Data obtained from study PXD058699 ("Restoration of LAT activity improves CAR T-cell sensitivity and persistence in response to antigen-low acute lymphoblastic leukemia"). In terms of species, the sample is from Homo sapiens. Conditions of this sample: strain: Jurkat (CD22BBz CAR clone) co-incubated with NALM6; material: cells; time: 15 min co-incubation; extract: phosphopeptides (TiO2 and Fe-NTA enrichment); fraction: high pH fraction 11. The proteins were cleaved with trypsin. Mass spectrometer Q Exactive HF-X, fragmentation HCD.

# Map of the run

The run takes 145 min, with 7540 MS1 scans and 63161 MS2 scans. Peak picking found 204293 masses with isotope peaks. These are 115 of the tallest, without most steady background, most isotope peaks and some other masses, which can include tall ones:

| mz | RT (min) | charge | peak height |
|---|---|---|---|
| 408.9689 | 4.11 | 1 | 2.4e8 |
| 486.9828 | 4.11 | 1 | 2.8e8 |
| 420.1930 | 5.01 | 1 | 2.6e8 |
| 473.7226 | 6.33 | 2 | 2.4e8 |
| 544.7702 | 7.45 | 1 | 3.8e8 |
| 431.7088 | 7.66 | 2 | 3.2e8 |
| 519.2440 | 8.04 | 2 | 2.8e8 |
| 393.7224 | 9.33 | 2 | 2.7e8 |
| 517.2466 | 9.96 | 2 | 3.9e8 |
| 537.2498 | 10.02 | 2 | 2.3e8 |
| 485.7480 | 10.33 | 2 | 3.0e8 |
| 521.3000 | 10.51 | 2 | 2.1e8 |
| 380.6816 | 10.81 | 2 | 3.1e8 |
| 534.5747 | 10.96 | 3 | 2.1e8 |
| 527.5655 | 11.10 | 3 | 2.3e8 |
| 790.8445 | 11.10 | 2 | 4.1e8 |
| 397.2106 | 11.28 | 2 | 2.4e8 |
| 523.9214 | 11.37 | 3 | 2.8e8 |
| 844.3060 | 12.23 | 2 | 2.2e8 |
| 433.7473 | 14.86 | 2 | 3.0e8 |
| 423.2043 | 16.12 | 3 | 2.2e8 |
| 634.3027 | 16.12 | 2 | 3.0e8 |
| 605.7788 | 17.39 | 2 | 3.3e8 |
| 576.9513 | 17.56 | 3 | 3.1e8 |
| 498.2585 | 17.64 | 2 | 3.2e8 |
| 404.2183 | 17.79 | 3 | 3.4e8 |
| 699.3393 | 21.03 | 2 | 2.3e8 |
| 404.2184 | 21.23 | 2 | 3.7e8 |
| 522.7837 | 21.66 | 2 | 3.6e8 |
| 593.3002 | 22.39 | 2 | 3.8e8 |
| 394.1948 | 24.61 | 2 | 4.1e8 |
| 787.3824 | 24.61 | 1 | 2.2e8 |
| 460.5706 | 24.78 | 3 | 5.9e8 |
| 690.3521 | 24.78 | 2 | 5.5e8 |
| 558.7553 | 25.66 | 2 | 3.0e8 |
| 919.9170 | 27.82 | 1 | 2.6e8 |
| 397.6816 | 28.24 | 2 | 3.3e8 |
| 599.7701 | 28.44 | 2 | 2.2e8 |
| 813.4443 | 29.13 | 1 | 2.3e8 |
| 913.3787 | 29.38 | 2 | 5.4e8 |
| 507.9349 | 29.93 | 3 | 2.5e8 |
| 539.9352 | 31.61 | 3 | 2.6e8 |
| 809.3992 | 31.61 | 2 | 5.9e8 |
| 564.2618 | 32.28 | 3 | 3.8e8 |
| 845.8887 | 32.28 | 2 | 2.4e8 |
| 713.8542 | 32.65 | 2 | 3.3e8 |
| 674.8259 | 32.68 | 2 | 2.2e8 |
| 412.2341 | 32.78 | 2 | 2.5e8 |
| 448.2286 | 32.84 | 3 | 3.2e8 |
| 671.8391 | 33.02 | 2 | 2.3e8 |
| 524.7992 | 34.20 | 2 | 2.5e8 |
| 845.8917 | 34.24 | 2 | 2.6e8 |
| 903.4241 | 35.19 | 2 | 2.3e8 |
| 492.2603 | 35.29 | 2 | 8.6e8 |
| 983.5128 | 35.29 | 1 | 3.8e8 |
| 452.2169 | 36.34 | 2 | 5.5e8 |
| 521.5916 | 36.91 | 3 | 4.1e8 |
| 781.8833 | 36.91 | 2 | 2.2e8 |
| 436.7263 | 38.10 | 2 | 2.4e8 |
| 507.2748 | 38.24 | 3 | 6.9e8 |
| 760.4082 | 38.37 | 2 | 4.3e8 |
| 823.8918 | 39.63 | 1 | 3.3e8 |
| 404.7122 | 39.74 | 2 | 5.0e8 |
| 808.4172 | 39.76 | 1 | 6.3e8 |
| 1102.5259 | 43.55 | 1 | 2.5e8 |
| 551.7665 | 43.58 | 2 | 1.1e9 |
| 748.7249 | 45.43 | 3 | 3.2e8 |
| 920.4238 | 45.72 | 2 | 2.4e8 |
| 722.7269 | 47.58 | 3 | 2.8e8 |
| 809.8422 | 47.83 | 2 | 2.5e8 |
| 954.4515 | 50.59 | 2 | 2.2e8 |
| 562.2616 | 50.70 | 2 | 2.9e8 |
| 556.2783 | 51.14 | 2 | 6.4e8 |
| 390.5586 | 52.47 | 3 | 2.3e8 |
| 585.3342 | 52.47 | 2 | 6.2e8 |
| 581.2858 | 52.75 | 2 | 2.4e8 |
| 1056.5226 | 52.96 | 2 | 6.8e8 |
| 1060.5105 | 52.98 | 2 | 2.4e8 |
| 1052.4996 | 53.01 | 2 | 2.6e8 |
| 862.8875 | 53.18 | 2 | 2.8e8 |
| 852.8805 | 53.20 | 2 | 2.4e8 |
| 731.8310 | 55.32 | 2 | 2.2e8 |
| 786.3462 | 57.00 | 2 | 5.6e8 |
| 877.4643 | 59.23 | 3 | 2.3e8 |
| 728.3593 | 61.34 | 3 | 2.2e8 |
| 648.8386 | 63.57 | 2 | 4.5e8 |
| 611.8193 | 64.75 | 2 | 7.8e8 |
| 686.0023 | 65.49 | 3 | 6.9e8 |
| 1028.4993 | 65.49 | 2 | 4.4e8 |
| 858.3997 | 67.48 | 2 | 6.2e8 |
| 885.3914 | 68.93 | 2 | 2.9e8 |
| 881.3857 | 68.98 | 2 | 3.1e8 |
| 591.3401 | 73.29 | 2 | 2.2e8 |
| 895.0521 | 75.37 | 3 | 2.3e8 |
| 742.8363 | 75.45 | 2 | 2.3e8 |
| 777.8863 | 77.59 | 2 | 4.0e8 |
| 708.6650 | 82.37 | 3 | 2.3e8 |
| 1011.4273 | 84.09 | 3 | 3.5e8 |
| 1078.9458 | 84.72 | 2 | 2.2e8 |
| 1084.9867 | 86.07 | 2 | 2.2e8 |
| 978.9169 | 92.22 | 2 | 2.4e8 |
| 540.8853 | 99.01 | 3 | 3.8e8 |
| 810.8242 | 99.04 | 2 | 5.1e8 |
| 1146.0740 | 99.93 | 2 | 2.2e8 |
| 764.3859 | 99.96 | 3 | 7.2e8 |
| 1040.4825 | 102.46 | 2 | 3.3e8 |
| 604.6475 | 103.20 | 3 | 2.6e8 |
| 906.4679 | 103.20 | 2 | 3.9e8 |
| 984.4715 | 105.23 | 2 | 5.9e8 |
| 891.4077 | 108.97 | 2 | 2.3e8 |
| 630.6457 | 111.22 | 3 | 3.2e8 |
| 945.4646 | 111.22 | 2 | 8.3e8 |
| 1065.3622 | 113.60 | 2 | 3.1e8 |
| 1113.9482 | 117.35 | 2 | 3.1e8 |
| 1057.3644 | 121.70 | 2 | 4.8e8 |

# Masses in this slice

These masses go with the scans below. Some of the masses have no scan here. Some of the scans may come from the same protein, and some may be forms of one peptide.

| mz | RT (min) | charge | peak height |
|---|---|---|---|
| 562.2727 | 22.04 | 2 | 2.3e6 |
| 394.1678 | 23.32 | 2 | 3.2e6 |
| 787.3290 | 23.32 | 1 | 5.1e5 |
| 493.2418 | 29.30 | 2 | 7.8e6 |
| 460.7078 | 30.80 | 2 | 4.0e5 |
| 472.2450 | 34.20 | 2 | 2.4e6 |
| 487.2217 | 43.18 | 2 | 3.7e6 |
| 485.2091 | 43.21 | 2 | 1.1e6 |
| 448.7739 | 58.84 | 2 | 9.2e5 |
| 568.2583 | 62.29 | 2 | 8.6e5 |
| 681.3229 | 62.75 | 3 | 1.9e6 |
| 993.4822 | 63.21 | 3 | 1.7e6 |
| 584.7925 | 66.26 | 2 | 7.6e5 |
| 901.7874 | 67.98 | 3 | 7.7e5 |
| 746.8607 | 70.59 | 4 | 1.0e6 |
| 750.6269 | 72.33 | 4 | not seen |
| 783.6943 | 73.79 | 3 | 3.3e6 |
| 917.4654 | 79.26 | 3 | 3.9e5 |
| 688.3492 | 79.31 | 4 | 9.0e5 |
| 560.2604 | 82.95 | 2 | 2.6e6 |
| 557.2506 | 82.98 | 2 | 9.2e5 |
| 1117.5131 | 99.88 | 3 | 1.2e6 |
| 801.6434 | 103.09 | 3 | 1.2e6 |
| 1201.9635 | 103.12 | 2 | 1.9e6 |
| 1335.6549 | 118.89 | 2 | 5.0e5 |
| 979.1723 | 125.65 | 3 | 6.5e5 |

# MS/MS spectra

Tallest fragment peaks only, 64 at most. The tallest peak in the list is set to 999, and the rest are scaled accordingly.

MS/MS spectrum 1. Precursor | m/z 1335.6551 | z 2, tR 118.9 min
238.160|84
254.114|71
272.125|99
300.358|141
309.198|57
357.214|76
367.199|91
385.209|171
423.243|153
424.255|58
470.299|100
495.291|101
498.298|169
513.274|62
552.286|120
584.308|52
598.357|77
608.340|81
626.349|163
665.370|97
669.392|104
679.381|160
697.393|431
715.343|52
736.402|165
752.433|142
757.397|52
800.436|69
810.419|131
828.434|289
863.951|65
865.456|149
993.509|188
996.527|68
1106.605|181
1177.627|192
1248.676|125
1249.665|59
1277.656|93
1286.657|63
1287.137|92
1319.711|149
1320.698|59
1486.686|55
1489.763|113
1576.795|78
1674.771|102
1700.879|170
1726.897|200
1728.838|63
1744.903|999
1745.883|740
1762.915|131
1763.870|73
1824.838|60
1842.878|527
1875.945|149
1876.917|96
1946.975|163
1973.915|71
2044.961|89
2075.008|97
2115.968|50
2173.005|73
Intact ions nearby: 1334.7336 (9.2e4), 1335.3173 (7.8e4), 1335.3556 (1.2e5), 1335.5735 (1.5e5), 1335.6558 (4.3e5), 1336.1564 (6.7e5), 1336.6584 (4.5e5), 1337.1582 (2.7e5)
Assigned peaks: y2 at 238.160, b3-H2O at 254.114, b3 at 272.125, y3 at 309.198, a4 at 357.214, b4-H2O at 367.199, b4 at 385.209, y4 at 423.243, a5 at 470.299, b5 at 498.298, y5 at 552.286, a7 at 598.357, b7-H2O at 608.340, b7 at 626.349, y6 at 665.370, a8 at 669.392, b8-H2O at 679.381, b8 at 697.393, y7 at 736.402, a9 at 800.436, b9-H2O at 810.419, b9 at 828.434, y8 at 865.456, y9 at 993.509, b11 at 996.527, y10 at 1106.605, y11 at 1177.627, y12 at 1248.676, parent-H3PO4++ at 1286.657, y26++ at 1287.137, y13 at 1319.711, y14 at 1486.686, y15-H3PO4 at 1489.763, y16-H3PO4 at 1576.795, y16 at 1674.771, y18-H3PO4 at 1744.903, y18-H2O at 1824.838, y18 at 1842.878, y19-H3PO4 at 1875.945, y20-H3PO4 at 1946.975, y19 at 1973.915, y20 at 2044.961, y22-H3PO4 at 2075.008, y21 at 2115.968, y22 at 2173.005
Candidate sequences:
  PSSLLGAAMPASTS(+79.97)AAALQEALENAGR(+6.02) 80%
  PSSLLGAAMPAST(+79.97)SAAALQEALENAGR(+6.02) 10%
  PSSLLGAAMPAS(+79.97)TSAAALQEALENAGR(+6.02) 10%
From: Nuclear pore complex protein Nup155 (NUP155, O75694)

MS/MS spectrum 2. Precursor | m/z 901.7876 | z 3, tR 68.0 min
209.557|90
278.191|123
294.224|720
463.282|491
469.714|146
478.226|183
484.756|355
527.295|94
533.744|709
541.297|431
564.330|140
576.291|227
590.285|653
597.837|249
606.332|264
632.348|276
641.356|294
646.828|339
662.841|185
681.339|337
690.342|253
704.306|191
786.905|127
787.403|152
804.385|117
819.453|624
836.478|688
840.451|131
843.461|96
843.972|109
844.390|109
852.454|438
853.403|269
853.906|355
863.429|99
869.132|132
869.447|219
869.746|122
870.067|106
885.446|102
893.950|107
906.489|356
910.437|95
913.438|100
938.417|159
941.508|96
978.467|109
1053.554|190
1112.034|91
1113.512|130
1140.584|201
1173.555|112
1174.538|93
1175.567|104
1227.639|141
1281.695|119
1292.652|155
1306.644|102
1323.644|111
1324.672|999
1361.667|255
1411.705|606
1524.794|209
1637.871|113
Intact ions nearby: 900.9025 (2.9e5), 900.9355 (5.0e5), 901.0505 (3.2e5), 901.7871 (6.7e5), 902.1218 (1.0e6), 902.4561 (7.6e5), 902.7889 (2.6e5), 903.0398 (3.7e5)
Assigned peaks: y4 at 463.282, b8++ at 469.714, b9-H3PO4++ at 484.756, b9++ at 533.744, b10-H3PO4++ at 541.297, y5 at 564.330, b10++ at 590.285, b11-H3PO4++ at 597.837, b6-H3PO4 at 606.332, b12-H3PO4++ at 641.356, b11++ at 646.828, y13++ at 662.841, b12-H2O++ at 681.339, b12++ at 690.342, b6 at 704.306, y8 at 819.453, b8-H3PO4 at 840.451, parent-H3PO4+++ at 869.132, y9 at 906.489, b8 at 938.417, y10 at 1053.554, b21-H2O++ at 1112.034, y11 at 1140.584, b12-H3PO4 at 1281.695, b11 at 1292.652, y13 at 1324.672, b12-H2O at 1361.667, y14 at 1411.705, y15 at 1524.794, y16 at 1637.871
Candidate sequences:
  S(+79.97)VSTR(+6.02)SPHQLLSPSSFSPSATPSQK(+4.03) 45%
  SVSTR(+6.02)S(+79.97)PHQLLSPSSFSPSATPSQK(+4.03) 25%
  SVS(+79.97)TR(+6.02)SPHQLLSPSSFSPSATPSQK(+4.03) 20%
  SVST(+79.97)R(+6.02)SPHQLLSPSSFSPSATPSQK(+4.03) 10%
From: DNA polymerase alpha subunit B (POLA2, Q14181)

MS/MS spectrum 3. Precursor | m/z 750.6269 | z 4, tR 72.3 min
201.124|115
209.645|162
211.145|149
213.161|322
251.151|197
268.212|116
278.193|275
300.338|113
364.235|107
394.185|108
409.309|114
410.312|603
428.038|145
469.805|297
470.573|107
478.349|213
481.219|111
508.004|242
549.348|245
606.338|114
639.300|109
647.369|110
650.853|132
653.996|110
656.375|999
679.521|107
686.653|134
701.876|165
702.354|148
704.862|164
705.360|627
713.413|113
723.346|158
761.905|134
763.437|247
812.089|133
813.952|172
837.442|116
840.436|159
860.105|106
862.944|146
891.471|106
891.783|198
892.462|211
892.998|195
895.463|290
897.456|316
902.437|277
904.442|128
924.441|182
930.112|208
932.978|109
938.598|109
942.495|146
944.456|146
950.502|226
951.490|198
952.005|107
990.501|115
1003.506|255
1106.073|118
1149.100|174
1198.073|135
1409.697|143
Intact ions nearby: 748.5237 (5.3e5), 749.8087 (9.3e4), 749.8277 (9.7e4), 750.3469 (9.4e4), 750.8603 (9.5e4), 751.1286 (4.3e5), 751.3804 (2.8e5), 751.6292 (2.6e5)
Assigned peaks: b2 at 213.161, int(NAAH) at 394.185, y3 at 410.312, y11+++ at 470.573, b6 at 606.338, y11-H3PO4++ at 656.375, y11++ at 705.360, y12++ at 761.905, y13-H3PO4++ at 763.437, y14-H3PO4++ at 813.952, b8 at 840.436, y14++ at 862.944, y23+++ at 891.783, b17-NH3++ at 892.462, y16-H3PO4++ at 892.998, y16-H2O++ at 932.978, y17-NH3++ at 990.501, b9 at 1003.506, y11 at 1409.697
Candidate sequences:
  VINAAHSFYNGTTTLPISDEDR(+6.02)T(+79.97)PR(+6.02)K(+4.03) 75%
  VINAAHSFYNGTTTLPIS(+79.97)DEDR(+6.02)TPR(+6.02)K(+4.03) 10%
From: GMP synthase [glutamine-hydrolyzing] (GMPS, P49915)

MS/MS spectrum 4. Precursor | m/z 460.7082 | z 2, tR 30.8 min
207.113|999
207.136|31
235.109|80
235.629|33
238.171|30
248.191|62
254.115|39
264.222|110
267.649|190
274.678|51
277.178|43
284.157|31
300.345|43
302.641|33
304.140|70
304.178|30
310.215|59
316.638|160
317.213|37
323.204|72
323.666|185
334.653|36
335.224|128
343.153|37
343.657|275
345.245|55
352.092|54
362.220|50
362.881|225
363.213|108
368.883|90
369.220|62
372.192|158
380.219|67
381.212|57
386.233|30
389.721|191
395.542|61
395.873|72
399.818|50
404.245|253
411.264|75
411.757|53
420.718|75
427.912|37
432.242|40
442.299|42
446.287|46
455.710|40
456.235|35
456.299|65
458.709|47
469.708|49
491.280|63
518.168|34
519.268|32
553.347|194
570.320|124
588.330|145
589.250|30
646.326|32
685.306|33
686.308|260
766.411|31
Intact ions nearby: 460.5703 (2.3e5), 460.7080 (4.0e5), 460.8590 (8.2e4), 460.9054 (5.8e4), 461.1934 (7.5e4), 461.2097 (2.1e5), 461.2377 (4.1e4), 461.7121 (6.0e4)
Assigned peaks: a2 at 207.113, b2 at 235.109, y2 at 238.171, y3-H2O at 317.213, y6-H2O++ at 334.653, y3 at 335.224, y6++ at 343.657, int(PSS(+79.97)) at 352.092, y4-H3PO4 at 404.245, y5-H3PO4 at 491.280, y6-H3PO4 at 588.330, y5 at 589.250, y6 at 686.308
Candidate sequences:
  SFPSS(+79.97)PSK(+4.03) 85%
  SFPS(+79.97)SPSK(+4.03) 10%
From: Histone-lysine N-methyltransferase EHMT2 (EHMT2, Q96KQ7)

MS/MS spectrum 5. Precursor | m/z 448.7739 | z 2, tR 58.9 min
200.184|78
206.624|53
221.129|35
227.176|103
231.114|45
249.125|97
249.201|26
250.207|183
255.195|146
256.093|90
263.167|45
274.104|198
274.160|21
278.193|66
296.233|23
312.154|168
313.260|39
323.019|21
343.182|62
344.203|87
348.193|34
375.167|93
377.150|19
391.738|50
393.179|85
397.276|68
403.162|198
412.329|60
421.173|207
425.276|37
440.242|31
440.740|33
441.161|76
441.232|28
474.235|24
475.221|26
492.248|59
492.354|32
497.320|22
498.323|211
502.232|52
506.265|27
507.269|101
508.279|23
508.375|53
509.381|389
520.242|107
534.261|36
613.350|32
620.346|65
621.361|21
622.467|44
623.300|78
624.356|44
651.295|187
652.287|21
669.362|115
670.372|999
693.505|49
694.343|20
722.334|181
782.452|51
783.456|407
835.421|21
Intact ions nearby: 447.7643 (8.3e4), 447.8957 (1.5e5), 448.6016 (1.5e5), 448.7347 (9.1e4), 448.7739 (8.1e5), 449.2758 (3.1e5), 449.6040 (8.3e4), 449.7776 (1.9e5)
Assigned peaks: b2 at 227.176, y2 at 250.207, int(GDT-H2O) at 256.093, int(GDT) at 274.104, int(TFV) at 348.193, y3 at 397.276, int(GDTF) at 421.173, y4 at 498.323, y5 at 613.350, y6 at 670.372, y7 at 783.456
Candidate sequences:
  IIGDTFVK(+4.03) 99%
From: GMP synthase [glutamine-hydrolyzing] (GMPS, P49915)

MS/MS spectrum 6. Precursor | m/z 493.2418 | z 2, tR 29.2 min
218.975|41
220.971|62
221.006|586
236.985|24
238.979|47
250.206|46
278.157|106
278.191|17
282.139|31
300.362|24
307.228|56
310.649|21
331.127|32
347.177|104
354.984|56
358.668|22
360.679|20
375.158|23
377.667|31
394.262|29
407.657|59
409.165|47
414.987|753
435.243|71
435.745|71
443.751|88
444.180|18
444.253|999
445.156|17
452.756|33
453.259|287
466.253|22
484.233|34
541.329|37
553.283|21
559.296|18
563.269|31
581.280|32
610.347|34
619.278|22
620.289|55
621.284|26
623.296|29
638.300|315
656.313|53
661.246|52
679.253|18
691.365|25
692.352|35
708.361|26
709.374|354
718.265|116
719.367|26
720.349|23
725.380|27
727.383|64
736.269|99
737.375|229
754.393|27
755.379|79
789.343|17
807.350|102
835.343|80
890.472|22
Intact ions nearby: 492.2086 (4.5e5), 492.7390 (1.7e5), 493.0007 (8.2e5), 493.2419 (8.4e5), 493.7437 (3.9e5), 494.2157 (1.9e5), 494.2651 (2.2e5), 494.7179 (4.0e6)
Assigned peaks: y2 at 250.206, b2 at 278.157, y3 at 307.228, b5-H2O++ at 331.127, b3-H3PO4 at 347.177, y4 at 394.262, b7-H2O++ at 409.165, parent-H3PO4++ at 444.253, b3 at 445.156, parent-H2O++ at 484.233, y5 at 541.329, b5-H3PO4 at 581.280, y6-H3PO4 at 610.347, b6-H3PO4 at 638.300, b5-H2O at 661.246, b5 at 679.253, b6-H2O at 718.265, y7-H3PO4 at 725.380, b6 at 736.269, b7-H3PO4 at 737.375, a7 at 807.350, b7 at 835.343
Candidate sequences:
  R(+6.02)DS(+79.97)FSGVK(+4.03) 99%
From: AT-rich interactive domain-containing protein 5B (ARID5B, Q14865)

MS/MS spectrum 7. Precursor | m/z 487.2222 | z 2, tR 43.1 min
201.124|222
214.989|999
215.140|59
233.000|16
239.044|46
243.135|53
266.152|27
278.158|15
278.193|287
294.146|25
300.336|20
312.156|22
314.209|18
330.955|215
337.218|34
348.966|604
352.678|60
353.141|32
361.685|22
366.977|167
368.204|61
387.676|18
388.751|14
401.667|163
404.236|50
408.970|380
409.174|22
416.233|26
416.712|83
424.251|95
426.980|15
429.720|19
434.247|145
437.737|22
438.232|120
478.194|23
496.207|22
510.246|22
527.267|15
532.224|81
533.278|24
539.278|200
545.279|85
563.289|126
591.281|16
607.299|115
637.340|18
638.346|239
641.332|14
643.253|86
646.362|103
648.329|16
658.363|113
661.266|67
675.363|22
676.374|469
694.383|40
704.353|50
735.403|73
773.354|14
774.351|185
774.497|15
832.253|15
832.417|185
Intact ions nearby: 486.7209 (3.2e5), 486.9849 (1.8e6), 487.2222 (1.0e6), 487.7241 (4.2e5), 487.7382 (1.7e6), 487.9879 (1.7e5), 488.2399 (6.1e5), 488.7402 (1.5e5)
Assigned peaks: b2 at 239.044, y2 at 337.218, y6++ at 368.204, y3 at 424.251, parent-H3PO4++ at 438.232, y4 at 539.278, y5 at 638.346, y6 at 735.403
Candidate sequences:
  AS(+79.97)PVDSWK(+4.03) 70%
  other 30%
From: M-phase phosphoprotein 9 (MPHOSPH9, Q99550), if the peptide is right

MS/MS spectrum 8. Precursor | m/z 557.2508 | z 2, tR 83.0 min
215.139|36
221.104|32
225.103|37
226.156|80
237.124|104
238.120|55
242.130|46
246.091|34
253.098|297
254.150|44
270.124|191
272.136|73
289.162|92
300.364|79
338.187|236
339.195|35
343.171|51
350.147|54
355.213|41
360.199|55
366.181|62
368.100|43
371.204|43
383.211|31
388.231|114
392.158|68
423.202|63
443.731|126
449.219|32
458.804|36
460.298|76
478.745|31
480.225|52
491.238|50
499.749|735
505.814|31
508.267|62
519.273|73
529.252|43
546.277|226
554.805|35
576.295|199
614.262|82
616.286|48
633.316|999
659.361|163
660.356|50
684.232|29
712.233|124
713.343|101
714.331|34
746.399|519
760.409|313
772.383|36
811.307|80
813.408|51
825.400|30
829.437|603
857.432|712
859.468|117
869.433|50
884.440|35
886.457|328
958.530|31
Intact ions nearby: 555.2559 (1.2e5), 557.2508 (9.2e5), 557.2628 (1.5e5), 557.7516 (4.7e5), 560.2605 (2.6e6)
Assigned peaks: int(GGM) at 246.091, b2-H3PO4 at 270.124, y2-NH3 at 272.136, y2 at 289.162, b2 at 368.100, y3-NH3 at 371.204, b3-H3PO4 at 383.211, y3 at 388.231, parent-H3PO4++ at 508.267, y4 at 519.273, y5 at 576.295, y6-NH3 at 616.286, y6 at 633.316, y7 at 746.399, y8-H3PO4 at 829.437
Candidate sequences:
  WT(+79.97)LGGMVNR 99%
From: SH3 and PX domain-containing protein 2A (SH3PXD2A, Q5TCZ1)

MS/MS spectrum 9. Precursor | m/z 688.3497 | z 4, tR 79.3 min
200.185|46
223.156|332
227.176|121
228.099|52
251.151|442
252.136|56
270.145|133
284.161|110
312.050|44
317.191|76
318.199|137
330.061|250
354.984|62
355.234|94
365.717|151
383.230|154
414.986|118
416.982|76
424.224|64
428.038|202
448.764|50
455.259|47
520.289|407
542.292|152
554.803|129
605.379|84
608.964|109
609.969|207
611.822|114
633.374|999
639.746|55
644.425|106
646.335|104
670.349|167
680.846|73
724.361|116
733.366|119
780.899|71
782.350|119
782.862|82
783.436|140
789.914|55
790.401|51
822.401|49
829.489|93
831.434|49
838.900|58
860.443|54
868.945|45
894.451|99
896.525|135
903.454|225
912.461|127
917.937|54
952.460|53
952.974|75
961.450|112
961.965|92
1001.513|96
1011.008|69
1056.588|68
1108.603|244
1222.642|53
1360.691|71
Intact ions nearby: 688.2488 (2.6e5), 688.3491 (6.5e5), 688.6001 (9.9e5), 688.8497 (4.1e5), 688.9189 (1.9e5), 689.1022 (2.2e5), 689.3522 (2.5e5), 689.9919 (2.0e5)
Assigned peaks: a2 at 223.156, int(LL) at 227.176, b2 at 251.151, int(PTA-H2O) at 252.136, int(PTA) at 270.145, int(PVS) at 284.161, b6++ at 317.191, y2 at 318.199, int(LLQ) at 355.234, b7++ at 365.717, int(IPTA) at 383.230, y7++ at 448.764, y3 at 455.259, b5 at 520.289, y4 at 542.292, y9++ at 554.803, a6 at 605.379, y10++ at 611.822, b6 at 633.374, y11-H3PO4++ at 646.335, y5 at 670.349, y13-H3PO4++ at 733.366, y13++ at 782.350, y6 at 783.436, y14-H3PO4++ at 789.914, b8 at 829.489, y14++ at 838.900, y16-H3PO4++ at 868.945, y7 at 896.525, y17-H3PO4++ at 912.461, y16++ at 917.937, y17++ at 961.450, b11-H2O at 1056.588, y9 at 1108.603, y10 at 1222.642
Candidate sequences:
  HIPTALPVSGTLSSS(+79.97)NPDLLQSHHR(+6.02) 85%
  HIPTALPVSGTLS(+79.97)SSNPDLLQSHHR(+6.02) 10%
  HIPTALPVSGTLSS(+79.97)SNPDLLQSHHR(+6.02) 5%
From: Rap guanine nucleotide exchange factor 2 (RAPGEF2, Q9Y4G8)

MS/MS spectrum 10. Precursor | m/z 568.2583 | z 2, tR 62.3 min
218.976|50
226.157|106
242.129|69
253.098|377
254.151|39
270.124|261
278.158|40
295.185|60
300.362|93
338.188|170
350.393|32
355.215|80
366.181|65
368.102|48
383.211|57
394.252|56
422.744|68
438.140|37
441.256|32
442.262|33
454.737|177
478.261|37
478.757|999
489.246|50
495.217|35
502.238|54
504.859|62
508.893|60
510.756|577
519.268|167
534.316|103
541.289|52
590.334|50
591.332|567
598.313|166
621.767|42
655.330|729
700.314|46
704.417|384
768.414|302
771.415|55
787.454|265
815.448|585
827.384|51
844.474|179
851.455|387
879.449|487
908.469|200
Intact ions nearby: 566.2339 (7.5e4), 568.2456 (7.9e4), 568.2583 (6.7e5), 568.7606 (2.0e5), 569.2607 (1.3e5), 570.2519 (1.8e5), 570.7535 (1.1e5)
Compared with scan 8, the neutral mass is about 22.01 Da heavier. Recurring here: that scan's b2. Moved by the same mass: scan 8's y4 to 541.289, y5 to 598.313, y6 to 655.330, y7 to 768.414.
Assigned peaks: b2-H3PO4 at 270.124, y2-NH3 at 278.158, y2 at 295.185, b2 at 368.102, b3-H3PO4 at 383.211, y3 at 394.252, parent-H3PO4++ at 519.268, y4 at 541.289, y6-CH4SO at 591.332, y5 at 598.313, y6 at 655.330, y7-CH4SO at 704.417, y7 at 768.414, y8-H3PO4 at 851.455
Candidate sequences:
  WT(+79.97)LGGM(+15.99)VNR(+6.02) 99%
From: SH3 and PX domain-containing protein 2A (SH3PXD2A, Q5TCZ1)

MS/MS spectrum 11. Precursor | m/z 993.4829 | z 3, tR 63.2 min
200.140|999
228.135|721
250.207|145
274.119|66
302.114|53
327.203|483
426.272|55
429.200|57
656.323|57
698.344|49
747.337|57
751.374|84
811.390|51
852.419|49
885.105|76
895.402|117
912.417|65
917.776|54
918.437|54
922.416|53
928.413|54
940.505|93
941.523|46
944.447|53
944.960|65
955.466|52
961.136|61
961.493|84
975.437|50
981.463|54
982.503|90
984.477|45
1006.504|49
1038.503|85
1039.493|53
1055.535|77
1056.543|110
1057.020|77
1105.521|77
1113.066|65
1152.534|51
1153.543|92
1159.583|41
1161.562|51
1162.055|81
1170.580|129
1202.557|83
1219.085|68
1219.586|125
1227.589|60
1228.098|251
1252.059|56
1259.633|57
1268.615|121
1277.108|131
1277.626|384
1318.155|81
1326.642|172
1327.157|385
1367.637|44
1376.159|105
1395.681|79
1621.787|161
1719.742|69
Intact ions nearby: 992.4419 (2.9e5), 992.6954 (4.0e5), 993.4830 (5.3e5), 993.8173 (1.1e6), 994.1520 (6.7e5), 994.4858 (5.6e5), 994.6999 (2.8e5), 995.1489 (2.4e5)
Assigned peaks: a2 at 200.140, b2 at 228.135, y2 at 250.207, b3 at 327.203, b4 at 426.272, int(VVDD) at 429.200, b6 at 656.323, y13-H3PO4++ at 698.344, y13++ at 747.337, y7-H3PO4 at 751.374, y15-H3PO4++ at 811.390, y24+++ at 917.776, y9-H3PO4 at 940.505, y25+++ at 955.466, y8 at 981.463, y9 at 1038.503, y10-H3PO4 at 1055.535, b19-H2O++ at 1056.543, b19-NH3++ at 1057.020, y19++ at 1105.521, y20-H3PO4++ at 1113.066, y10 at 1153.543, b21++ at 1159.583, y20++ at 1162.055, y11-H3PO4 at 1170.580, y21++ at 1219.586, y22-H3PO4++ at 1228.098, y22++ at 1277.108, y23-H3PO4++ at 1277.626, y23++ at 1326.642, y24-H3PO4++ at 1327.157, y24-NH3++ at 1367.637, y24++ at 1376.159, y13-H3PO4 at 1395.681, y15-H3PO4 at 1621.787, y15 at 1719.742
Candidate sequences:
  NIVVDDITEQK(+4.03)PEPQDDGK(+4.03)STES(+79.97)DVK(+4.03) 55%
  NIVVDDITEQK(+4.03)PEPQDDGK(+4.03)S(+79.97)TESDVK(+4.03) 30%
  NIVVDDITEQK(+4.03)PEPQDDGK(+4.03)ST(+79.97)ESDVK(+4.03) 15%
From: Ribosomal biogenesis protein LAS1L (LAS1L, Q9Y4W2)

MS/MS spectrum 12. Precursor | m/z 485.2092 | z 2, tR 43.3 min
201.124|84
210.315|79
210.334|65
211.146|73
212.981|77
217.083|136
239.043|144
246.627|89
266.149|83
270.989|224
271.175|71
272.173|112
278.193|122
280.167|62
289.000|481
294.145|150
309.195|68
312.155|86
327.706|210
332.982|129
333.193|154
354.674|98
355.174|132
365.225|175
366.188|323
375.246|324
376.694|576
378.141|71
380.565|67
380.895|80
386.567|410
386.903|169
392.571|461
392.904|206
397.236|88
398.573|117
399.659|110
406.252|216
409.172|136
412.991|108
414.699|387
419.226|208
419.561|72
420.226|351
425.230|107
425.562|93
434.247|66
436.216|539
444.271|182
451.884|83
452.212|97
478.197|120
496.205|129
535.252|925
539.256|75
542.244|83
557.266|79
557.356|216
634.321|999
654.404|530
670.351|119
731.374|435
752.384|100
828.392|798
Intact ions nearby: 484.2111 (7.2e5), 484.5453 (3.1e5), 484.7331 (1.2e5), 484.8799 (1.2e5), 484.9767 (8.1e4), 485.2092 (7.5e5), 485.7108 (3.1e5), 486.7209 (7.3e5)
Assigned peaks: b2 at 239.043, int(PVD) at 312.155, y2 at 333.193, y6++ at 366.188, y3 at 420.226, parent-H3PO4++ at 436.216, b5-H3PO4 at 452.212, y4 at 535.252, y5 at 634.321, y6 at 731.374
Candidate sequences:
  AS(+79.97)PVDSWK 99%
From: M-phase phosphoprotein 9 (MPHOSPH9, Q99550)

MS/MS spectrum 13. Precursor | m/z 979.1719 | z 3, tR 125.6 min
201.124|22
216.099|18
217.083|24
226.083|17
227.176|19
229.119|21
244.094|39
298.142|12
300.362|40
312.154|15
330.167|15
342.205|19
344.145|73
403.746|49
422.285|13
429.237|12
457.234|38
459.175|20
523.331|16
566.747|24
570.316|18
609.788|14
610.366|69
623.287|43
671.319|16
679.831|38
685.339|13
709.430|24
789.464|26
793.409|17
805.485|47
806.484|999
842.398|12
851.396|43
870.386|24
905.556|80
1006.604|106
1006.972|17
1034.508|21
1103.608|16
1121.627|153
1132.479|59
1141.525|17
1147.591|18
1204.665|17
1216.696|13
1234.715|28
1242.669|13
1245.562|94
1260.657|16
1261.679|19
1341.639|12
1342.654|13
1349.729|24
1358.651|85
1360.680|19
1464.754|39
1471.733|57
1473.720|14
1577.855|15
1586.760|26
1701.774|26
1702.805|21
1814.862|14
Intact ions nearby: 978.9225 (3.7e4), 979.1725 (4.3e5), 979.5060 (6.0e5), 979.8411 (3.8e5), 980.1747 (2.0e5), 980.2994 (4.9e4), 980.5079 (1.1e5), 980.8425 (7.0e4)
Assigned peaks: int(TV) at 201.124, a2 at 216.099, int(ES) at 217.083, b2-H2O at 226.083, int(IL) at 227.176, int(DI) at 229.119, b2 at 244.094, int(LDT-H2O) at 312.154, int(LDT) at 330.167, int(DIL) at 342.205, int(LDD) at 344.145, y7++ at 403.746, y3 at 422.285, int(LDTV) at 429.237, int(LLDD) at 457.234, int(DDLD) at 459.175, y4 at 523.331, b9++ at 566.747, y5 at 610.366, b10++ at 623.287, b11-NH3++ at 671.319, b11++ at 679.831, y6 at 709.430, y7-NH3 at 789.464, y7 at 806.484, b14-H2O++ at 842.398, b14++ at 851.396, b7 at 870.386, y8 at 905.556, y9 at 1006.604, b17-H2O++ at 1006.972, b9-H3PO4 at 1034.508, y10-H2O at 1103.608, y10 at 1121.627, b9 at 1132.479, b10-H3PO4 at 1147.591, y11-H2O at 1216.696, y11 at 1234.715, b10 at 1245.562, b11-H3PO4 at 1260.657, b11-NH3 at 1341.639, b11-NH3 13C at 1342.654, y12 at 1349.729, b11 at 1358.651, y13 at 1464.754, b12 at 1471.733, y14 at 1577.855, b13 at 1586.760, b14 at 1701.774, b15 at 1814.862
Candidate sequences:
  NESS(+79.97)PIR(+6.02)FDILLDDLDTVPVSTLQR(+6.02) 70%
  NES(+79.97)SPIR(+6.02)FDILLDDLDTVPVSTLQR(+6.02) 25%
From: M-phase phosphoprotein 9 (MPHOSPH9, Q99550)

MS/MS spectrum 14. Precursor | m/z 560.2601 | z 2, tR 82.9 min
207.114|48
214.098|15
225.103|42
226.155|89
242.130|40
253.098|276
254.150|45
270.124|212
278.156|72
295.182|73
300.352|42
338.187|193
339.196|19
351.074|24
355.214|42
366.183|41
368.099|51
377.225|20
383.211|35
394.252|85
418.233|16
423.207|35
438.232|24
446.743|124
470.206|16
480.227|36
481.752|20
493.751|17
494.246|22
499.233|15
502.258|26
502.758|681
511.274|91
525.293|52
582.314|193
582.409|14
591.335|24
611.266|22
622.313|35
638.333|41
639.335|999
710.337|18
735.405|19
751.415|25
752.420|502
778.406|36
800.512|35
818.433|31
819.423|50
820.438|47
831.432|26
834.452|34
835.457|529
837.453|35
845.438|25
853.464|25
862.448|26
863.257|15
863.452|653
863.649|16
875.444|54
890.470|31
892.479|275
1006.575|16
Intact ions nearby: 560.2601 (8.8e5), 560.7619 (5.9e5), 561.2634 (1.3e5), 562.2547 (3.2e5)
Relative to scan 8, this peptide measures about 6.02 Da heavier. Recurring here: that scan's b2. Moved by the same mass: that scan's y2 to 295.182, y3 to 394.252, y4 to 525.293, y5 to 582.314, y6 to 639.335.
Assigned peaks: b2-H3PO4 at 270.124, y2-NH3 at 278.156, y2 at 295.182, b2 at 368.099, y3-NH3 at 377.225, b3-H3PO4 at 383.211, y3 at 394.252, y8-H3PO4++ at 418.233, parent-H3PO4++ at 511.274, y4 at 525.293, y5 at 582.314, y6-NH3 at 622.313, y6 at 639.335, y7 at 752.420, y8-H3PO4 at 835.457
Candidate sequences:
  WT(+79.97)LGGMVNR(+6.02) 99%
From: SH3 and PX domain-containing protein 2A (SH3PXD2A, Q5TCZ1)

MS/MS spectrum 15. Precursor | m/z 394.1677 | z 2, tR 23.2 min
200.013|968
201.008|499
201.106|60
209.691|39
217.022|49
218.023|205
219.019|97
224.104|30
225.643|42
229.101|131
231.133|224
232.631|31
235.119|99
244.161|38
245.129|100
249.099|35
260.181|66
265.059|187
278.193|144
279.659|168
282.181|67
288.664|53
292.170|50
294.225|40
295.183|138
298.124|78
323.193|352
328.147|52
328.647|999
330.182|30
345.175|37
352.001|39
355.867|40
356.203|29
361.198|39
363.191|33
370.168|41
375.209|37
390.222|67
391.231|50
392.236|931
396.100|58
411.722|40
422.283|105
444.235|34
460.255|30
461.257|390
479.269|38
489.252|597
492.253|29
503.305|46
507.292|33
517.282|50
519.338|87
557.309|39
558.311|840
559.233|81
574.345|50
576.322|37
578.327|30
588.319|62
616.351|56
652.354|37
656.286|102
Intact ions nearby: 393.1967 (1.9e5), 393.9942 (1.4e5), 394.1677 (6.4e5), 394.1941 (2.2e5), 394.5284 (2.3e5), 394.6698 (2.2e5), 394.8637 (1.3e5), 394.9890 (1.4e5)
Assigned peaks: a2 at 201.106, b2 at 229.101, y5-H3PO4++ at 231.133, int(PS(+79.97)) at 265.059, y6-H3PO4++ at 279.659, y3 at 295.183, b3-H3PO4 at 298.124, y6++ at 328.647, parent-H3PO4++ at 345.175, y4-NH3 at 375.209, y4 at 392.236, b3 at 396.100, y5-H3PO4 at 461.257, y6-H3PO4 at 558.311, y5 at 559.233, y6 at 656.286
Candidate sequences:
  MPS(+79.97)PGGR(+6.02) 98%
From: M-phase phosphoprotein 9 (MPHOSPH9, Q99550)

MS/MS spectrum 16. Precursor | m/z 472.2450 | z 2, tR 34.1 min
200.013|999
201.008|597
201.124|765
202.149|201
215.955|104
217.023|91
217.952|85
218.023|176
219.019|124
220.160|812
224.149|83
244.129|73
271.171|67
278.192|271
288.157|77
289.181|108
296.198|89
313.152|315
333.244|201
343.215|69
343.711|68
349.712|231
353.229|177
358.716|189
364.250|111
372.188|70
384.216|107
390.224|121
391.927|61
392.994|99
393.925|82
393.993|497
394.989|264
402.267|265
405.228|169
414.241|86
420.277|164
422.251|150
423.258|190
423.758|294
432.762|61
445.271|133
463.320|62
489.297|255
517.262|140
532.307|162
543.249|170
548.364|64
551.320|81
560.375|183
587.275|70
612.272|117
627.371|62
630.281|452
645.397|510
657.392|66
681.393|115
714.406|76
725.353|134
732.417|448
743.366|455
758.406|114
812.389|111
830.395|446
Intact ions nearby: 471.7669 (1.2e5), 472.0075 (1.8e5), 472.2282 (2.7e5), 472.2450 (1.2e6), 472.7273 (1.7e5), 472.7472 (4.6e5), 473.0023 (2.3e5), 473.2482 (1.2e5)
Assigned peaks: b2 at 201.124, b3-H2O at 296.198, y6++ at 372.188, parent-H3PO4++ at 423.258, y5-H3PO4 at 532.307, y5-H2O at 612.272, y5 at 630.281, y6-H2O at 725.353, y7-H3PO4 at 732.417, y6 at 743.366, y7-H2O at 812.389, y7 at 830.395
Candidate sequences:
  LSIQSS(+79.97)PK(+4.03) 45%
  other 55%
From: Coagulation factor XIII A chain (F13A1, P00488), if the peptide is right

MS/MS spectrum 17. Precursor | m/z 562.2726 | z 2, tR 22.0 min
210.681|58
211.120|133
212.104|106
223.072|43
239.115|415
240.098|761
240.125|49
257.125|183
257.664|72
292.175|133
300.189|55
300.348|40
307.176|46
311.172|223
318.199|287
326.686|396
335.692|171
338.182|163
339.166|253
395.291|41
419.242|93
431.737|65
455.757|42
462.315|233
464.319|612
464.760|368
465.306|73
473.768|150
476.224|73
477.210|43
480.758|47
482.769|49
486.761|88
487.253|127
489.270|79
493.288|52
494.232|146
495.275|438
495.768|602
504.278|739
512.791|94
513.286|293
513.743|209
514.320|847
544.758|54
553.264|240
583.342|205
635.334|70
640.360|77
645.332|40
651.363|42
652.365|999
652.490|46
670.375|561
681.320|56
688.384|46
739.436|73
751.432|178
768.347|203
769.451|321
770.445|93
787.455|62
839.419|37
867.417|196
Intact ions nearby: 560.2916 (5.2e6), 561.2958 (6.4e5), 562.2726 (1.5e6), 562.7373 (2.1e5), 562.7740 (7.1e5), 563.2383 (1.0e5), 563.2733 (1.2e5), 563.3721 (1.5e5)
Assigned peaks: b2-H2O at 239.115, b2-NH3 at 240.098, b2 at 257.125, y4++ at 257.664, y5-H3PO4++ at 292.175, y2-H2O at 300.189, y2 at 318.199, y6-H3PO4++ at 335.692, b3-H2O at 338.182, b3-NH3 at 339.166, parent-H3PO4++ at 513.286, y4 at 514.320, parent-H2O++ at 553.264, y5-H3PO4 at 583.342, y6-H3PO4 at 670.375, y5 at 681.320, y6 at 768.347, y7 at 867.417
Candidate sequences:
  QQVSS(+79.97)PVHR(+6.02) 99%
From: Zinc finger protein with KRAB and SCAN domains 2 (ZKSCAN2, Q63HK3)

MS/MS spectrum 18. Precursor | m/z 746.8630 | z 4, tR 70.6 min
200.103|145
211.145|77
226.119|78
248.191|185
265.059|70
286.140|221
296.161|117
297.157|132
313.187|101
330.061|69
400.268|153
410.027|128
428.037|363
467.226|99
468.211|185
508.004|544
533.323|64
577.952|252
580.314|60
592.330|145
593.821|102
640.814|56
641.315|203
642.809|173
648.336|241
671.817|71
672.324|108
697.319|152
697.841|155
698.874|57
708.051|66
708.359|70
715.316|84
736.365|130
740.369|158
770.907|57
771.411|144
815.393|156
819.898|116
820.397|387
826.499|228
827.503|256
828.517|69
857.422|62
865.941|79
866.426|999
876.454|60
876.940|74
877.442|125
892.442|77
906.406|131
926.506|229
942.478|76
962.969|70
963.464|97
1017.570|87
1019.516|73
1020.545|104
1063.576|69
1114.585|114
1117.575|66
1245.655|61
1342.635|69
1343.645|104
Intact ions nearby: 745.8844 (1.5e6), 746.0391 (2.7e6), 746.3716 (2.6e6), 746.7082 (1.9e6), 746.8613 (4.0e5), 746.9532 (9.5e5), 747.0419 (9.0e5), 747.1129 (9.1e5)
Assigned peaks: y3 at 400.268, y11-H3PO4++ at 648.336, y11++ at 697.319, b17-H2O++ at 892.442, y17-H3PO4++ at 942.478
Candidate sequences:
  VINAAHSFYN(+0.98)GTTTLPIS(+79.97)DEDRTPRK 30%
  other 70%
From: GMP synthase [glutamine-hydrolyzing] (GMPS, P49915), if the peptide is right

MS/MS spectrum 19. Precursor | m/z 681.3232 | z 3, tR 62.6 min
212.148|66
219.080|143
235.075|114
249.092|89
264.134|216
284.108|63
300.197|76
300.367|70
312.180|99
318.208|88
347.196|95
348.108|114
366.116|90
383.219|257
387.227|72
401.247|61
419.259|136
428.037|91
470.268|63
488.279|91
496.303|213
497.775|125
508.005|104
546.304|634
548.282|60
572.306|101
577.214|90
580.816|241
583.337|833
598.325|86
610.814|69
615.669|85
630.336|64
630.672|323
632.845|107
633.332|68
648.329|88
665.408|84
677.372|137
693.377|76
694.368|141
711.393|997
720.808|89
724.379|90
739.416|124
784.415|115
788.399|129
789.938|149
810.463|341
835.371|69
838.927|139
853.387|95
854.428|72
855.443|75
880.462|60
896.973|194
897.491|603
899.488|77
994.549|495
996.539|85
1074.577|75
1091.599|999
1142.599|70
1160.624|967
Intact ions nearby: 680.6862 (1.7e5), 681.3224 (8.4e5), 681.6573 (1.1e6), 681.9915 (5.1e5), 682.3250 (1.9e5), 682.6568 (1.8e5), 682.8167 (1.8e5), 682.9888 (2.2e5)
Assigned peaks: int(SM) at 219.080, b2 at 235.075, y2 at 312.180, int(GAGK(+4.03)) at 318.208, y6-H2O++ at 347.196, b3-H2O at 348.108, b3 at 366.116, y3 at 383.219, y4 at 496.303, y9++ at 497.775, y10++ at 546.304, b6-H2O at 577.214, y11-H3PO4++ at 580.816, y5 at 583.337, y6-H2O at 693.377, y6-NH3 at 694.368, y6 at 711.393, y13++ at 724.379, y15-H3PO4++ at 739.416, y15++ at 788.399, y16-H3PO4++ at 789.938, y7 at 810.463, y16++ at 838.927, b9-H3PO4 at 853.387, y8-NH3 at 880.462, y8 at 897.491, y9 at 994.549, y10-NH3 at 1074.577, y10 at 1091.599, y11-H3PO4 at 1160.624
Candidate sequences:
  M(+15.99)SMTGAGK(+4.03)S(+79.97)PPSVQSLAMR(+6.02) 60%
  MSM(+15.99)TGAGK(+4.03)S(+79.97)PPSVQSLAMR(+6.02) 40%
From: Histone-lysine N-methyltransferase EHMT2 (EHMT2, Q96KQ7)

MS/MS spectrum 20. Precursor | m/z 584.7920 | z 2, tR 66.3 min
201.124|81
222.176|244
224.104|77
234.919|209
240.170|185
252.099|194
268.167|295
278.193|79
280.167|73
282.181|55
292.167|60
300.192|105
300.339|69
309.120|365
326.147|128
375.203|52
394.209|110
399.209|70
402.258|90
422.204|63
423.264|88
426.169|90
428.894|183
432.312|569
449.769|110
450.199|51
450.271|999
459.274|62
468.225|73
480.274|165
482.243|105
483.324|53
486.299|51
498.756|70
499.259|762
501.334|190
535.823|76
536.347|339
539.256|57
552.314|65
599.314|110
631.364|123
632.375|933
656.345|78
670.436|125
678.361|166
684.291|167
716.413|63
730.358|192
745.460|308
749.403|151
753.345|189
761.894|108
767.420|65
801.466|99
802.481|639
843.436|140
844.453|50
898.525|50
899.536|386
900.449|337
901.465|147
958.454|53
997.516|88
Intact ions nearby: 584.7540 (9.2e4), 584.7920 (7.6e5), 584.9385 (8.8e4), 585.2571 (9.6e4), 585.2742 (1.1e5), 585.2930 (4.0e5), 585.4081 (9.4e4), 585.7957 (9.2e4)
Assigned peaks: y2 at 222.176, b3-NH3 at 252.099, int(PGI) at 268.167, int(PLA) at 282.181, b4-NH3 at 309.120, b4 at 326.147, int(PGIM) at 399.209, b5-NH3 at 422.204, y4 at 432.312, y9-H3PO4++ at 450.271, y9++ at 499.259, y5-H3PO4 at 501.334, y5 at 599.314, y6-H3PO4 at 632.375, y6 at 730.358, y7-H3PO4 at 745.460, y8-H3PO4 at 802.481, y7 at 843.436, y9-H3PO4 at 899.536, y8 at 900.449, y9 at 997.516
Candidate sequences:
  GNPGIMS(+79.97)PLAK(+4.03) 99%
From: AT-rich interactive domain-containing protein 5B (ARID5B, Q14865)

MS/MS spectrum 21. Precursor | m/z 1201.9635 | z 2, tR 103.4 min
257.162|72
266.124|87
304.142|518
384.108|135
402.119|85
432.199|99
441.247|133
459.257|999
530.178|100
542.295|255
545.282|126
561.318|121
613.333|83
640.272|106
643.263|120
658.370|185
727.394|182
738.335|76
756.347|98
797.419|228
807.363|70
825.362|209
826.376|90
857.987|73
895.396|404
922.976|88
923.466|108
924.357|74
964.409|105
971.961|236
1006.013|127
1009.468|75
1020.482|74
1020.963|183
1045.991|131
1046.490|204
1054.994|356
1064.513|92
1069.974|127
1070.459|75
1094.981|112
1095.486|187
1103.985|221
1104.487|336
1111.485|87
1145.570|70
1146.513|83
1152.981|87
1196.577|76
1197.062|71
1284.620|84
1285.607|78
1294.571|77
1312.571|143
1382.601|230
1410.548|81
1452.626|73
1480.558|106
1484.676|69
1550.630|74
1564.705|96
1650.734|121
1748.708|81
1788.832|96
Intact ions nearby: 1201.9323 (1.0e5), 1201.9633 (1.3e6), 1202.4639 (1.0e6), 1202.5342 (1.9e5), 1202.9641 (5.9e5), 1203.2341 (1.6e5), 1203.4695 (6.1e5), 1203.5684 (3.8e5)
Assigned peaks: y2-H2O at 257.162, int(HQ) at 266.124, b3-H3PO4 at 304.142, b3-H2O at 384.108, b3 at 402.119, b4-H3PO4 at 432.199, y4-H2O at 441.247, y4 at 459.257, b4 at 530.178, y5-H3PO4 at 542.295, b5-H3PO4 at 545.282, y6-H3PO4 at 613.333, y5 at 640.272, b5 at 643.263, b6-H3PO4 at 658.370, b6-H2O at 738.335, b6 at 756.347, y8-H3PO4 at 797.419, b7-H3PO4 at 825.362, y8 at 895.396, y9-H3PO4 at 964.409, y10-H3PO4 at 1111.485, parent-H3PO4++ at 1152.981, y13-H3PO4 at 1382.601, b12-H3PO4 at 1410.548
Candidate sequences:
  S(+79.97)PHQLLS(+79.97)PSSFS(+79.97)PSAT(+79.97)PSQK 95%
From: DNA polymerase alpha subunit B (POLA2, Q14181)

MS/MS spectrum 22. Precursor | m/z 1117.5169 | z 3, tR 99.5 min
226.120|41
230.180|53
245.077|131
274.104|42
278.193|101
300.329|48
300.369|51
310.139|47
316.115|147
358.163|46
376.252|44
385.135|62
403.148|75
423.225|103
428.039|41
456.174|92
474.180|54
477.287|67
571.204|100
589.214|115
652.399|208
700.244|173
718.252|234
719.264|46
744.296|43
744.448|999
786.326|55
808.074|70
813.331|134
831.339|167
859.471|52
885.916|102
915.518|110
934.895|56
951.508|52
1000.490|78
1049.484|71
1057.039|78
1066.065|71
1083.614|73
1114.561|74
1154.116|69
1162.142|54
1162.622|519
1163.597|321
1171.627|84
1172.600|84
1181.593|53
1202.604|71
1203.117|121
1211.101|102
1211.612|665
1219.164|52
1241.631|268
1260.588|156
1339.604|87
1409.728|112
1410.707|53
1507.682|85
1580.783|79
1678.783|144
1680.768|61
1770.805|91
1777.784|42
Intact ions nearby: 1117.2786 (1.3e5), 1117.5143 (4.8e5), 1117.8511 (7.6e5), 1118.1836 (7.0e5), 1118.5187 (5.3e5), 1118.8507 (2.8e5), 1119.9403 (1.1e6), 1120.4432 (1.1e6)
Assigned peaks: int(QP) at 226.120, int(PK(+4.03)) at 230.180, int(DE) at 245.077, b3 at 274.104, y2 at 278.193, int(PPD) at 310.139, int(ADE) at 316.115, int(DEL) at 358.163, b4-H2O at 385.135, b4 at 403.148, int(LPPD) at 423.225, b5-H2O at 456.174, b5 at 474.180, y4 at 477.287, b6-H2O at 571.204, b6 at 589.214, int(PPDLPK(+4.03)) at 652.399, b7-H2O at 700.244, b7 at 718.252, y7 at 744.448, b8-H2O at 813.331, b8 at 831.339, y8 at 859.471, y17-H3PO4++ at 885.916, y17++ at 934.895, y19-H3PO4++ at 1000.490, y19++ at 1049.484, y20-H3PO4++ at 1057.039, y21-H3PO4++ at 1114.561, y23-H3PO4++ at 1211.612, y12-H3PO4 at 1241.631, y23++ at 1260.588, y12 at 1339.604, y14-H3PO4 at 1409.728, y14 at 1507.682, y17-H3PO4 at 1770.805
Candidate sequences:
  SADEADELPPDLPK(+4.03)PPS(+79.97)PAPSS(+79.97)EDPGLAQPR(+6.02) 60%
  SADEADELPPDLPK(+4.03)PPS(+79.97)PAPS(+79.97)SEDPGLAQPR(+6.02) 40%
From: Bromo adjacent homology domain-containing 1 protein (BAHD1, Q8TBE0)

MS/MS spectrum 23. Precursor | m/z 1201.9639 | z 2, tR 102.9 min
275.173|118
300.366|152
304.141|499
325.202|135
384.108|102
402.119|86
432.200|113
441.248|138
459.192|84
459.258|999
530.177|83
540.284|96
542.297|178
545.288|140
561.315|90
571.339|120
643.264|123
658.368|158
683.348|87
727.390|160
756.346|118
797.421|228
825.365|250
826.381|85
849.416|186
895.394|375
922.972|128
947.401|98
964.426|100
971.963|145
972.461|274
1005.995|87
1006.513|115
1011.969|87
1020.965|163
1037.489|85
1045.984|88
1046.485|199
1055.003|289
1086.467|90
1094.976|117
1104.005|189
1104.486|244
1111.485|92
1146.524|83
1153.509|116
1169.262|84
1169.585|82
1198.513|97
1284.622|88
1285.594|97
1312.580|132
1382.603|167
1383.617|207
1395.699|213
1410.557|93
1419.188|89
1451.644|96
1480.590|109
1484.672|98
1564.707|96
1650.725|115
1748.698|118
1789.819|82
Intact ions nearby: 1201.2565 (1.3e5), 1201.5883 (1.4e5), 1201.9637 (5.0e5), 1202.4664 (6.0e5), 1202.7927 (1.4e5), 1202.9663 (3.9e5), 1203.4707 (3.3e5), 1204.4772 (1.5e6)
The same precursor as scan 21 and at about the same time. The peaks in common include scan 21's b3, b4, b5, b6, y4 and y8.
Assigned peaks: y2 at 275.173, b3-H3PO4 at 304.141, b3-H2O at 384.108, b3 at 402.119, b4-H3PO4 at 432.200, y4-H2O at 441.248, y4 at 459.258, b4 at 530.177, y5-H3PO4 at 542.297, b5-H3PO4 at 545.288, b5 at 643.264, b6-H3PO4 at 658.368, b6 at 756.346, y8-H3PO4 at 797.421, b7-H3PO4 at 825.365, y8 at 895.394, y9-H3PO4 at 964.426, y10-H3PO4 at 1111.485, y11-H3PO4 at 1198.513, y13-H3PO4 at 1382.603, y13-H3PO4 13C at 1383.617, b12-H3PO4 at 1410.557, y13 at 1480.590
Candidate sequences:
  S(+79.97)PHQLLS(+79.97)PSSFS(+79.97)PSAT(+79.97)PSQK 95%
From: DNA polymerase alpha subunit B (POLA2, Q14181)

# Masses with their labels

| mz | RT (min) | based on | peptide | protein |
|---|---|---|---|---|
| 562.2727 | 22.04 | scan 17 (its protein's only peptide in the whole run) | QQVSS(+79.97)PVHR(+6.02) | ZKSCAN2 (rests on one peptide) |
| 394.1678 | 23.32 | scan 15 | MPS(+79.97)PGGR(+6.02) | MPHOSPH9 |
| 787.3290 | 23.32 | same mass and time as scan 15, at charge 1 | MPS(+79.97)PGGR(+6.02) | MPHOSPH9 |
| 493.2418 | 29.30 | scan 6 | R(+6.02)DS(+79.97)FSGVK(+4.03) | ARID5B |
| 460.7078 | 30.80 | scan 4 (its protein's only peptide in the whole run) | SFPSS(+79.97)PSK(+4.03) (site uncertain) | EHMT2 (rests on one peptide) |
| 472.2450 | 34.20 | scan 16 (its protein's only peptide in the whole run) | LSIQSS(+79.97)PK(+4.03) (only a guess) | F13A1, if the peptide is right (rests on one peptide) |
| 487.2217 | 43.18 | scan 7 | AS(+79.97)PVDSWK(+4.03) (uncertain) | MPHOSPH9, if the peptide is right |
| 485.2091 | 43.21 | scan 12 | AS(+79.97)PVDSWK | MPHOSPH9 |
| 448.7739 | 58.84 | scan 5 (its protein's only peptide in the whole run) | IIGDTFVK(+4.03) | GMPS (rests on one peptide) |
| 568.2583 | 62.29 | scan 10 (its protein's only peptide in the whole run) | WT(+79.97)LGGM(+15.99)VNR(+6.02) | SH3PXD2A (rests on one peptide) |
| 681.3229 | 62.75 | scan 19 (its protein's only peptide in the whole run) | M(+15.99)SMTGAGK(+4.03)S(+79.97)PPSVQSLAMR(+6.02) (site uncertain) | EHMT2 (rests on one peptide) |
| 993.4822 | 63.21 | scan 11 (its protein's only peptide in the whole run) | NIVVDDITEQK(+4.03)PEPQDDGK(+4.03)STES(+79.97)DVK(+4.03) (site uncertain) | LAS1L (rests on one peptide) |
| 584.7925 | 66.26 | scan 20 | GNPGIMS(+79.97)PLAK(+4.03) | ARID5B |
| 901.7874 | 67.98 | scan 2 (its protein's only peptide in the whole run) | S(+79.97)VSTR(+6.02)SPHQLLSPSSFSPSATPSQK(+4.03) (site uncertain) | POLA2 (rests on one peptide) |
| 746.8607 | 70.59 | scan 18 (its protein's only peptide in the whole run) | VINAAHSFYN(+0.98)GTTTLPIS(+79.97)DEDRTPRK (only a guess) | GMPS, if the peptide is right (rests on one peptide) |
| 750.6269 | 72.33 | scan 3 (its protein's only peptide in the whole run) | VINAAHSFYNGTTTLPISDEDR(+6.02)T(+79.97)PR(+6.02)K(+4.03) (site uncertain) | GMPS (rests on one peptide) |
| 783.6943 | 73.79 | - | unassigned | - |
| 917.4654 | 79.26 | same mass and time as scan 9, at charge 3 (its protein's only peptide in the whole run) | HIPTALPVSGTLSSS(+79.97)NPDLLQSHHR(+6.02) (site uncertain) | RAPGEF2 (rests on one peptide) |
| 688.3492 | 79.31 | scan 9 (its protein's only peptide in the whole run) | HIPTALPVSGTLSSS(+79.97)NPDLLQSHHR(+6.02) (site uncertain) | RAPGEF2 (rests on one peptide) |
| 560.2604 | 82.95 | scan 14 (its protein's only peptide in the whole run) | WT(+79.97)LGGMVNR(+6.02) | SH3PXD2A (rests on one peptide) |
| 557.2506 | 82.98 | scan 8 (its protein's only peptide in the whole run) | WT(+79.97)LGGMVNR | SH3PXD2A (rests on one peptide) |
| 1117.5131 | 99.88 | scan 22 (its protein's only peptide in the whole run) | SADEADELPPDLPK(+4.03)PPS(+79.97)PAPSS(+79.97)EDPGLAQPR(+6.02) (site uncertain) | BAHD1 (rests on one peptide) |
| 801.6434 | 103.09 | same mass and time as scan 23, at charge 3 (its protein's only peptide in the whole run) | S(+79.97)PHQLLS(+79.97)PSSFS(+79.97)PSAT(+79.97)PSQK | POLA2 (rests on one peptide) |
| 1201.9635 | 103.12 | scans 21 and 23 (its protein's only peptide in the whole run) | S(+79.97)PHQLLS(+79.97)PSSFS(+79.97)PSAT(+79.97)PSQK | POLA2 (rests on one peptide) |
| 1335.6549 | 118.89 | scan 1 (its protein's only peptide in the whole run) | PSSLLGAAMPASTS(+79.97)AAALQEALENAGR(+6.02) (site uncertain) | NUP155 (rests on one peptide) |
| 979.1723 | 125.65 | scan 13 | NESS(+79.97)PIR(+6.02)FDILLDDLDTVPVSTLQR(+6.02) (site uncertain) | MPHOSPH9 |

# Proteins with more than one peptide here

- Scans 2, 21 and 23: 2 peptides of DNA polymerase alpha subunit B (POLA2, Q14181). These scans cover residues 136-160 of its 598 residues.
- Scans 3 and 5: 2 peptides of GMP synthase [glutamine-hydrolyzing] (GMPS, P49915). These scans cover residues 296-321 and 339-346 of its 693 residues. Scan 18 may belong here too.
- Scans 4 and 19: 2 peptides of Histone-lysine N-methyltransferase EHMT2 (EHMT2, Q96KQ7). These scans cover residues 115-122 and 132-150 of its 1210 residues.
- Scans 6 and 20: 2 peptides of AT-rich interactive domain-containing protein 5B (ARID5B, Q14865). These scans cover residues 262-269 and 682-692 of its 1188 residues.
- Scans 12, 13 and 15: 3 peptides of M-phase phosphoprotein 9 (MPHOSPH9, Q99550). These scans cover residues 515-522, 1004-1028 and 1135-1141 of its 1183 residues. Scan 7 may belong here too.